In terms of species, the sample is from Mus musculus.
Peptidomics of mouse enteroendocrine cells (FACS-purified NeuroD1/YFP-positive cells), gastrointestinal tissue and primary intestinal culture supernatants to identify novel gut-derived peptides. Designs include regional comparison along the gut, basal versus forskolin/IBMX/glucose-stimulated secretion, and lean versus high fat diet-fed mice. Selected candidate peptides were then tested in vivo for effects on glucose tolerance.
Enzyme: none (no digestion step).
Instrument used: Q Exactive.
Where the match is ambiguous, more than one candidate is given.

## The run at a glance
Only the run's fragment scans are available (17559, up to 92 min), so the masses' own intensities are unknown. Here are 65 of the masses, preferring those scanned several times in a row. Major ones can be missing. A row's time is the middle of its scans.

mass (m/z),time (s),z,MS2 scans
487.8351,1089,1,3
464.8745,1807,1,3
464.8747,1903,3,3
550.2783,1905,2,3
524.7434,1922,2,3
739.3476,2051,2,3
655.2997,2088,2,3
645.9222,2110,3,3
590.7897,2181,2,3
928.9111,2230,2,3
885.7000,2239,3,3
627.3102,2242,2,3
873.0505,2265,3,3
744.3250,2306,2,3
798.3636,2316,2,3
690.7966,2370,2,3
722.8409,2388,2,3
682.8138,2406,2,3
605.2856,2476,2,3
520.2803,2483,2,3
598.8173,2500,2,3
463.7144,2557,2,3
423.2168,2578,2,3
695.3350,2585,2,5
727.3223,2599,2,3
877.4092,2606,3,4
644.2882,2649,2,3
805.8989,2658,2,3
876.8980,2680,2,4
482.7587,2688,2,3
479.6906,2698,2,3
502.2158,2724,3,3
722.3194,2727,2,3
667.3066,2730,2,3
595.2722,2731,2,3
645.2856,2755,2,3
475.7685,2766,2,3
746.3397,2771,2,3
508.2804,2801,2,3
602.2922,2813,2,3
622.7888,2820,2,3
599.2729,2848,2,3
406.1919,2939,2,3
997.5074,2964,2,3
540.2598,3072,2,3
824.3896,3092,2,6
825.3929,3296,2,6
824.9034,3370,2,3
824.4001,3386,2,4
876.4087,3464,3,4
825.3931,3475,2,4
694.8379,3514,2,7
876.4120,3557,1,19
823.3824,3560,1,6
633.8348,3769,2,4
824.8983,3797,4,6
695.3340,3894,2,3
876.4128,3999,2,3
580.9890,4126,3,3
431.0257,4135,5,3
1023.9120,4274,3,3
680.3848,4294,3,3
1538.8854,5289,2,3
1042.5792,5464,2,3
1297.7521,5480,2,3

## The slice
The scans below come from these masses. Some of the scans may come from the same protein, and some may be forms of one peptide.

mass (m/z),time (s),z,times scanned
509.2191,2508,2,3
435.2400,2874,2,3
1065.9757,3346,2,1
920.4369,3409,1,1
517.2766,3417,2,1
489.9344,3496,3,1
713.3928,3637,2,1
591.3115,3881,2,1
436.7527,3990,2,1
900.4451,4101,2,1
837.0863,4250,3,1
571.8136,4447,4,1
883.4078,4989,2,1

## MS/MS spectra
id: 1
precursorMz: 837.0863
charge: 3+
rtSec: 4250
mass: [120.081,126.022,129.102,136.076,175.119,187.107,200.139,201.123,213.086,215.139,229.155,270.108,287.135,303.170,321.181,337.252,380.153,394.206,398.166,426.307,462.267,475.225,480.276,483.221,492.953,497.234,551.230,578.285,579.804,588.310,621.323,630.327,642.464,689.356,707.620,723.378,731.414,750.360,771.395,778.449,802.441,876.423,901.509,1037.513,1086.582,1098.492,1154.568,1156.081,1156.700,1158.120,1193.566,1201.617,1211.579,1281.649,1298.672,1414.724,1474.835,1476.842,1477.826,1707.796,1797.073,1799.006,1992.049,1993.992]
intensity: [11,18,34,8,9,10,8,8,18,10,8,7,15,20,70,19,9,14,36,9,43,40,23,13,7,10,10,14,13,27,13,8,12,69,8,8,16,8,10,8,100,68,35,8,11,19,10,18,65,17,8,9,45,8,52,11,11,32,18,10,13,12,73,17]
First choice: SSSSLEKSYELPDGQVITIGNER
How sure: high
Assignments:
- 136.076: imm. Y
- 175.119: y1
- 270.108: int PDG
- 287.135: y2-NH3
- 398.166: int PDGQ
- 475.225: y4
- 497.234: int PDGQV
- 588.310: y5
- 689.356: y6
- 802.441: y7
- 901.509: y8
- 1037.513: b20-H2O++
- 1086.582: y10
- 1098.492: b10
- 1193.566: b11-H2O
- 1201.617: y11
- 1211.579: b11
- 1281.649: y12-NH3
- 1298.672: y12
- 1707.796: b16

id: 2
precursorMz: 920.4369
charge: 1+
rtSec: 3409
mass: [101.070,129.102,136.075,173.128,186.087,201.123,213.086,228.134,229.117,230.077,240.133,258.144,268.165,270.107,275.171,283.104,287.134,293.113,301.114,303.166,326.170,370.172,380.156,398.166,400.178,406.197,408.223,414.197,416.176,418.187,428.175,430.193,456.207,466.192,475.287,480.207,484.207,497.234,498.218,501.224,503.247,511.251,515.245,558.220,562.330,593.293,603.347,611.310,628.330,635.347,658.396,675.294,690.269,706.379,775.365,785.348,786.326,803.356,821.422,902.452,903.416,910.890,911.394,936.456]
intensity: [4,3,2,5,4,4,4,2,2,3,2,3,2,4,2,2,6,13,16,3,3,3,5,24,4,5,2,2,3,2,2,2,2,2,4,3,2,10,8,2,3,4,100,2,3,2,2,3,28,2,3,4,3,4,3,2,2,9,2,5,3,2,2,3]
First choice: YELPDGQV
How sure: high
Assignments:
- 101.070: imm. Q
- 136.075: imm. Y
- 186.087: int GQ
- 213.086: int PD
- 228.134: y2-H2O
- 270.107: int PDG
- 293.113: b2
- 301.114: int DGQ
- 303.166: y3
- 326.170: int LPD
- 398.166: int PDGQ
- 400.178: y4-H2O
- 406.197: b3
- 497.234: y5-H2O
- 498.218: y5-NH3
- 503.247: b4
- 515.245: y5
- 628.330: y6
- 675.294: b6
- 775.365: a7
- 785.348: b7-H2O
- 786.326: b7-NH3
- 803.356: b7
- 903.416: parent-NH3
Probable second peptide in the scan: SLNDALDSSNSMQTVQK, charge 2, m/z 919.43; its peaks: b2 201.123, y2 275.171, b4 430.193, y4 475.287, y5 603.347, y7 821.422

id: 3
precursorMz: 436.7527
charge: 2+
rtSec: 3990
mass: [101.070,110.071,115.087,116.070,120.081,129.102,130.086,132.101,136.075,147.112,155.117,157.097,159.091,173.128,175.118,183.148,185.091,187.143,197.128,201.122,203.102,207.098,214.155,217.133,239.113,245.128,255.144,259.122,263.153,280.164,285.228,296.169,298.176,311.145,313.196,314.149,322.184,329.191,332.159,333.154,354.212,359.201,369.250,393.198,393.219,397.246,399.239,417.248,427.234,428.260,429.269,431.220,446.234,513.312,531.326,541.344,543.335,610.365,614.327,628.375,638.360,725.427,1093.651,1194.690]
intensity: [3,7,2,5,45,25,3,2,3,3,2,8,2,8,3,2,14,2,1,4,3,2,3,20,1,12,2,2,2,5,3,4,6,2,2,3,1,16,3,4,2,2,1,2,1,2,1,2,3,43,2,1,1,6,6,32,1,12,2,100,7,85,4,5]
First choice: FPSIVGRP
How sure: high
Assignments:
- 116.070: y1
- 120.081: imm. F
- 129.102: int VG-CO
- 157.097: int VG
- 173.128: int SI-CO
- 185.091: int PS
- 201.122: int SI
- 217.133: a2
- 245.128: b2
- 255.144: y2-NH3
- 280.164: int PSI-H2O
- 298.176: int PSI
- 313.196: int VGR
- 314.149: b3-H2O
- 329.191: y3
- 332.159: b3
- 354.212: y7-H2O++
- 427.234: b4-H2O
- 428.260: y4
- 541.344: y5
- 610.365: y6-H2O
- 628.375: y6
- 725.427: y7

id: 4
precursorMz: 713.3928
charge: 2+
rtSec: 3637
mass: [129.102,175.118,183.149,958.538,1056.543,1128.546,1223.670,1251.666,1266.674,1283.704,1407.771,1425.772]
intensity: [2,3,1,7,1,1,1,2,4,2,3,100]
First choice: AAPIDRVGQTIER
How sure: high
Assignments:
- 175.118: y1
- 958.538: y8
- 1056.543: y9-NH3
- 1223.670: a12
- 1251.666: b12
- 1266.674: y11-NH3
- 1283.704: y11
- 1425.772: parent

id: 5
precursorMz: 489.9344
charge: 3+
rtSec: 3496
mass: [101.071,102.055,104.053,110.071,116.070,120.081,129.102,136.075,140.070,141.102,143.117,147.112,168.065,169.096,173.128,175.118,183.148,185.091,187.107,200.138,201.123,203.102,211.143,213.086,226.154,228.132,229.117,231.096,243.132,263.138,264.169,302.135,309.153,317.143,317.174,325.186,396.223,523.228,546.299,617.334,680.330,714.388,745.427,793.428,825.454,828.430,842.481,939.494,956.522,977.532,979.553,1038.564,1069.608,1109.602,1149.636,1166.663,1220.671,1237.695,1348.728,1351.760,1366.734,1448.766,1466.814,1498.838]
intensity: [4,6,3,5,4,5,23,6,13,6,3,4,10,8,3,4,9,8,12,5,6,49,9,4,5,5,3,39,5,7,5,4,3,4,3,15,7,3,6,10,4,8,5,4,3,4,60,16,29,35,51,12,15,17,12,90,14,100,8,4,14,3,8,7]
First choice: TEAPLNPKANREK
How sure: very high
Assignments:
- 102.055: imm. E
- 129.102: y1-H2O
- 141.102: int AP-CO
- 147.112: y1
- 169.096: int AP
- 183.148: int PL-CO
- 200.138: int KA
- 203.102: a2
- 211.143: int PL
- 213.086: b2-H2O
- 226.154: int PK
- 228.132: int LN
- 231.096: b2
- 302.135: b3
- 325.186: int PLN
- 396.223: int APLN
- 546.299: y4
- 617.334: y5
- 745.427: y6
- 825.454: y7-NH3
- 842.481: y7
- 939.494: y8-NH3
- 956.522: y8
- 1069.608: y9
- 1149.636: y10-NH3
- 1166.663: y10
- 1220.671: y11-NH3
- 1237.695: y11
- 1348.728: y12-H2O
- 1366.734: y12

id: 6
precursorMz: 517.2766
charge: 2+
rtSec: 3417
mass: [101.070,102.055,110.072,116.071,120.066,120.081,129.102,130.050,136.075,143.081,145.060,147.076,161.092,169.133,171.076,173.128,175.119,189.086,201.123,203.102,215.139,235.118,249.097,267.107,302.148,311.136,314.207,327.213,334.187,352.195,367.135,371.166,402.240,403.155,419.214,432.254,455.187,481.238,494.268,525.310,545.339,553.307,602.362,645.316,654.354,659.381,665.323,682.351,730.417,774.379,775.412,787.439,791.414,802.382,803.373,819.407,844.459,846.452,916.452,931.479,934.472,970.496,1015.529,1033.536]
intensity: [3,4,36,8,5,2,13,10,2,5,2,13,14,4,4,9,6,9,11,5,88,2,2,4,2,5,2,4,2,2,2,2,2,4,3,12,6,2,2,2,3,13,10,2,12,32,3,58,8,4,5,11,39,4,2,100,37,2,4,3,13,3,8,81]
First choice: RVAPEEHPV
How sure: high
Assignments:
- 102.055: imm. E
- 110.072: imm. H
- 215.139: y2
- 235.118: int HP
- 249.097: int EH-H2O
- 267.107: int EH
- 327.213: b3
- 334.187: y3-H2O
- 352.195: y3
- 481.238: y4
- 525.310: a5
- 553.307: b5
- 654.354: a6
- 665.323: b6-NH3
- 682.351: b6
- 791.414: a7
- 802.382: b7-NH3
- 819.407: b7
- 916.452: b8
- 1033.536: parent
Probable second peptide in the scan: TSGGAGGLGSLR, charge 2, m/z 516.78; its peaks: y1 175.119, b2 189.086, y4 432.254, y5 545.339, y6 602.362, y7 659.381, y8 730.417, y9 787.439, y10 844.459

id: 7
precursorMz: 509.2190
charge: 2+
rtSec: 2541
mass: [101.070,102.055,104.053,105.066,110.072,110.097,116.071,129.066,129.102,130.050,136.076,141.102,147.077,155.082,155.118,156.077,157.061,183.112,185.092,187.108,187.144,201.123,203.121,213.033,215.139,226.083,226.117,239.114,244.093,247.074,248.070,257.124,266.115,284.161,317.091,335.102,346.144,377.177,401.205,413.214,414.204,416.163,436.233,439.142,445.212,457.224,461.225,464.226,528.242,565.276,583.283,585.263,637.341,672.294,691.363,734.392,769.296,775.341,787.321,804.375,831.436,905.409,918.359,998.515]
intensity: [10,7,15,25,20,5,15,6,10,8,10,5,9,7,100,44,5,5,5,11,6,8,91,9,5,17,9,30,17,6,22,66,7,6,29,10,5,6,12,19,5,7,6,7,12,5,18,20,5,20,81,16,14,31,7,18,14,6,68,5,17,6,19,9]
First choice: VMDSGDGVTH
How sure: very high
Assignments:
- 104.053: imm. M
- 110.072: imm. H
- 156.077: y1
- 203.121: a2
- 239.114: y2-H2O
- 257.124: y2
- 346.144: b3
- 413.214: y4
- 528.242: y5
- 585.263: y6
- 672.294: y7
- 787.321: y8
- 918.359: y9

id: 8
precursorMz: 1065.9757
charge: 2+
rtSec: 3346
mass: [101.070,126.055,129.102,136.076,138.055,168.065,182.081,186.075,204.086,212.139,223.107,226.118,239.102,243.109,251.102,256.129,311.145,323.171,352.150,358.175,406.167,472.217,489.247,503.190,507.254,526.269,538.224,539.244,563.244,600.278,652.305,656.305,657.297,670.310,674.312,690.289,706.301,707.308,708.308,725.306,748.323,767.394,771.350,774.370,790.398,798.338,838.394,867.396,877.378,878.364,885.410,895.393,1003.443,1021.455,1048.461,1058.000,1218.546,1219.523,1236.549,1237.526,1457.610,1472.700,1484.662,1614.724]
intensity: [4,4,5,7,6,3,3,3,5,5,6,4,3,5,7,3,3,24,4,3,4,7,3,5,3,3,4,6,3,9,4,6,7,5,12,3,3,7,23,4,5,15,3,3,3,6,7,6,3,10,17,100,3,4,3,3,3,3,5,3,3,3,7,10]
First choice: SYTPPQPSYSQPPYNQGGY
How sure: very high
Assignments:
- 101.070: imm. Q
- 136.076: imm. Y
- 182.081: y1
- 223.107: a2
- 226.118: int PQ
- 239.102: y2
- 243.109: int NQ
- 251.102: b2
- 323.171: int PPQ
- 352.150: b3
- 358.175: int PPY
- 472.217: int PPYN
- 507.254: int PPQPS
- 538.224: y5
- 563.244: int PSYSQ
- 600.278: int PPYNQ
- 656.305: b6-H2O
- 657.297: int PPYNQG
- 674.312: b6
- 798.338: y7
- 878.364: y8-NH3
- 895.393: y8
- 1003.443: b9-H2O
- 1021.455: b9
- 1218.546: b11-H2O
- 1219.523: b11-NH3
- 1236.549: b11

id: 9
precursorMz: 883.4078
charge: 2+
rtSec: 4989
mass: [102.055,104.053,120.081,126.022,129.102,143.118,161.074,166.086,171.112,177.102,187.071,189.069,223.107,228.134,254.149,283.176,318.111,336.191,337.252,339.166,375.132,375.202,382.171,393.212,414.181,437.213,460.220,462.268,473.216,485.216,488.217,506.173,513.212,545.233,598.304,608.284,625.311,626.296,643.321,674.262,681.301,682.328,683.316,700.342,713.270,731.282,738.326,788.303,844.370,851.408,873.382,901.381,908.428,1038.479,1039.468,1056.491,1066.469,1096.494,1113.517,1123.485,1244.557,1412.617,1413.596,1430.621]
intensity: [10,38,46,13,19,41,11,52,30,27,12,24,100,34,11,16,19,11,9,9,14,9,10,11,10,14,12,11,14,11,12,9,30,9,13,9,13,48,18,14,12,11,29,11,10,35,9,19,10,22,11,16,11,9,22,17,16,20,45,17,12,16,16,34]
First choice: GIGMGNLGPAGMGMEGIGF
How sure: very high
Assignments:
- 102.055: imm. E
- 104.053: imm. M
- 120.081: imm. F
- 143.118: a2
- 161.074: int GM-CO
- 166.086: y1
- 171.112: b2
- 187.071: int EG
- 189.069: int GM
- 223.107: y2
- 228.134: b3
- 318.111: int GME
- 336.191: y3
- 375.132: int GMEG
- 375.202: y4-H2O
- 393.212: y4
- 414.181: int PAGMG
- 513.212: b6-NH3
- 625.311: b7-H2O
- 626.296: b7-NH3
- 643.321: b7
- 682.328: b8-H2O
- 683.316: b8-NH3
- 700.342: b8
- 851.408: b10-NH3
- 908.428: b11-NH3
- 1038.479: b12-H2O
- 1039.468: b12-NH3
- 1056.491: b12
- 1066.469: y11
- 1096.494: b13-NH3
- 1113.517: b13
- 1123.485: y12
- 1244.557: b14
- 1412.617: b16-H2O
- 1413.596: b16-NH3
- 1430.621: b16

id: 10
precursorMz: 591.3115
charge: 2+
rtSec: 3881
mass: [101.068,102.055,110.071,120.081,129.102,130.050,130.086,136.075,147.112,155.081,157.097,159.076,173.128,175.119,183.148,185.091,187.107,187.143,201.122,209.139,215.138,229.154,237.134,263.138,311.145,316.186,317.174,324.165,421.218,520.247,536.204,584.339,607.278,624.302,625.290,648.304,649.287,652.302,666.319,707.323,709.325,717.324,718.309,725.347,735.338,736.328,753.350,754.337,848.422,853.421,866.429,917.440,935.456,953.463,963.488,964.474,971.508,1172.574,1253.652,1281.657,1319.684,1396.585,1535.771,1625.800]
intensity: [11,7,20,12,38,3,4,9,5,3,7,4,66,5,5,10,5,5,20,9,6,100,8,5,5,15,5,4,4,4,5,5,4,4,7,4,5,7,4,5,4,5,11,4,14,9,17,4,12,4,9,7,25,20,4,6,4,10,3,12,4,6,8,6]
First choice: TEGHGALSLSPL
How sure: high
Assignments:
- 102.055: imm. E
- 110.071: imm. H
- 229.154: y2
- 316.186: y3
- 648.304: b7-H2O
- 666.319: b7
- 735.338: b8-H2O
- 753.350: b8
- 848.422: b9-H2O
- 866.429: b9
- 935.456: b10-H2O
- 953.463: b10

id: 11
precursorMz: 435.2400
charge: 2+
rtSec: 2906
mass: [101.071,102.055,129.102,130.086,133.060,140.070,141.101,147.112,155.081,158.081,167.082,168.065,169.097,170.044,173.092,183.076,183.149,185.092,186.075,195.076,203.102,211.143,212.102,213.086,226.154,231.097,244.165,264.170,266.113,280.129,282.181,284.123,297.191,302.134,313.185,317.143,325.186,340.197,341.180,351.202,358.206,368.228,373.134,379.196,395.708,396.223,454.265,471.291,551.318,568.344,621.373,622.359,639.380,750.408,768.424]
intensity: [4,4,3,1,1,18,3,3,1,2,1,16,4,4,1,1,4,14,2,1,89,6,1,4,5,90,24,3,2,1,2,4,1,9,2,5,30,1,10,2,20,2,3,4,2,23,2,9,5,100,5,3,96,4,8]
Compared with scan 5, this peptide measures about 598.32 Da lighter. Recurring here: scan 5's b2, b3 and y1. Moved by the same mass: that scan's y7 to 244.165 (y2 here), y8 to 358.206 (y3 here), y9 to 471.291 (y4 here), y10 to 568.344 (y5 here), y11 to 639.380 (y6 here).
First choice: TEAPLNPK
How sure: very high
Assignments:
- 102.055: imm. E
- 129.102: y1-H2O
- 130.086: y1-NH3
- 141.101: int AP-CO
- 147.112: y1
- 169.097: int AP
- 183.149: int PL-CO
- 203.102: a2
- 211.143: int PL
- 212.102: int NP
- 213.086: b2-H2O
- 226.154: y2-H2O
- 231.097: b2
- 244.165: y2
- 282.181: int APL
- 284.123: b3-H2O
- 302.134: b3
- 325.186: int PLN
- 340.197: y3-H2O
- 341.180: y3-NH3
- 358.206: y3
- 396.223: int APLN
- 454.265: y4-NH3
- 471.291: y4
- 551.318: y5-NH3
- 568.344: y5
- 622.359: y6-NH3
- 639.380: y6
- 750.408: y7-H2O
- 768.424: y7

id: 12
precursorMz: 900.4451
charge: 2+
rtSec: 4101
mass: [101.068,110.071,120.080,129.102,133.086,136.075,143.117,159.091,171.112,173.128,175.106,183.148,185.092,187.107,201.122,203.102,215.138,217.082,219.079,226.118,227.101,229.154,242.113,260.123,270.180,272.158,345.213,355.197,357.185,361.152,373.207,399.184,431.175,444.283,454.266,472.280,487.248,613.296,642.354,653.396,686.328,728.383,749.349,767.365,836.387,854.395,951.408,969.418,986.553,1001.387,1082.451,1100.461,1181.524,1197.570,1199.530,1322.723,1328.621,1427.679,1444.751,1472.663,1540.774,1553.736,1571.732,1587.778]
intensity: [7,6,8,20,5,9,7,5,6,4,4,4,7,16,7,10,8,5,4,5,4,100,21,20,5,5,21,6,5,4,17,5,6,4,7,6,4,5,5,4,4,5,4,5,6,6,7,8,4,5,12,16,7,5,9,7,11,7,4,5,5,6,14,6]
First choice: TTGIVMDSGDGVTHTVPI
How sure: high
Assignments:
- 110.071: imm. H
- 143.117: int GI-CO
- 171.112: int GI
- 173.128: int VT-CO
- 175.106: a2
- 185.092: b2-H2O
- 201.122: int VT
- 203.102: b2
- 229.154: y2
- 242.113: b3-H2O
- 260.123: b3
- 270.180: int GIV
- 272.158: int TGI
- 345.213: a4
- 355.197: b4-H2O
- 373.207: b4
- 444.283: a5
- 454.266: b5-H2O
- 472.280: b5
- 1197.570: y12
- 1328.621: y13
- 1427.679: y14
- 1472.663: b15
- 1540.774: y15
- 1553.736: b16-H2O
- 1571.732: b16

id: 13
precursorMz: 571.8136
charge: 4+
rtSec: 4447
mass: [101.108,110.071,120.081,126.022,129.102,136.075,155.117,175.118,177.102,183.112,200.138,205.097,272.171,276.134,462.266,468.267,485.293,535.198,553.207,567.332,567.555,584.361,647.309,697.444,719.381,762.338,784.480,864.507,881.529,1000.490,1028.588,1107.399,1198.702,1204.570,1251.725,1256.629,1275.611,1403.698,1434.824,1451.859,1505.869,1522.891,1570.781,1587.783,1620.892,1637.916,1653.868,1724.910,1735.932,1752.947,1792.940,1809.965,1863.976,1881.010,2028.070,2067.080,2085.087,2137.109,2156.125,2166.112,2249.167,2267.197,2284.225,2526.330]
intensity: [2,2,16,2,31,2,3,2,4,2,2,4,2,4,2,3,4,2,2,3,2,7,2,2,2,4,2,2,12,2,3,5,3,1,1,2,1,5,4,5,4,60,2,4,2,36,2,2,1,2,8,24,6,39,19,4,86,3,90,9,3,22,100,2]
First choice: KAGFAGDDAPRAVFPSIVGRPR
How sure: very high
Assignments:
- 101.108: a1
- 120.081: b3-H2O++
- 175.118: y1
- 177.102: int GF-CO
- 183.112: b2-NH3
- 200.138: b2
- 205.097: int GF
- 272.171: y2
- 276.134: int AGF
- 468.267: y4-NH3
- 485.293: y4
- 567.332: y5-NH3
- 567.555: parent-NH3++++
- 584.361: y5
- 647.309: b7
- 697.444: y6
- 719.381: y21+++
- 762.338: b8
- 784.480: y7
- 864.507: y8-NH3
- 881.529: y8
- 1028.588: y9
- 1198.702: y11
- 1256.629: b13
- 1403.698: b14
- 1434.824: y13-NH3
- 1451.859: y13
- 1505.869: y14-NH3
- 1522.891: y14
- 1587.783: b16
- 1620.892: y15-NH3
- 1637.916: y15
- 1735.932: y16-NH3
- 1752.947: y16
- 1792.940: y17-NH3
- 1809.965: y17
- 1863.976: y18-NH3
- 1881.010: y18
- 2028.070: y19
- 2067.080: y20-H2O
- 2085.087: y20
- 2156.125: y21
- 2284.225: parent

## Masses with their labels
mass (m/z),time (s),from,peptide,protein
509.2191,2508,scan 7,VMDSGDGVTH,Actg1 (or a close relative)
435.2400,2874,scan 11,TEAPLNPK,Actg1 (or a close relative)
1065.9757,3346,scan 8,SYTPPQPSYSQPPYNQGGY,Hnrnpul1
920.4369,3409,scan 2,YELPDGQV,Actg1 (or a close relative)
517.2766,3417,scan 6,RVAPEEHPV,Actg1 (or a close relative)
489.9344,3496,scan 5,TEAPLNPKANREK,Actg1 (or a close relative)
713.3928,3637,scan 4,AAPIDRVGQTIER,Hnrnpm
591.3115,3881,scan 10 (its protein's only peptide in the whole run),TEGHGALSLSPL,Rnf10 (rests on one peptide)
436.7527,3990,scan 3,FPSIVGRP,Actg1 (or a close relative)
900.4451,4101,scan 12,TTGIVMDSGDGVTHTVPI,Actg1 (or a close relative)
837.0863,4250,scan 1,SSSSLEKSYELPDGQVITIGNER,Actg1 (or a close relative)
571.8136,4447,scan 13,KAGFAGDDAPRAVFPSIVGRPR,Actg1 (or a close relative)
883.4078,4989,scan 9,GIGMGNLGPAGMGMEGIGF,Hnrnpm

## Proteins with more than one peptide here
- Scans 1, 2, 3, 5, 6, 7, 11, 12 and 13: 9 peptides of Actin, cytoplasmic 2 (Actg1, P63260). These scans cover residues 18-39, 95-103, 106-118, 148-165 and 232-254 of its 375 residues. Each could also come from a close relative.
- Scans 4 and 9: 2 peptides of Heterogeneous nuclear ribonucleoprotein M (Hnrnpm, Q9D0E1). These scans cover residues 322-340 and 497-509 of its 729 residues.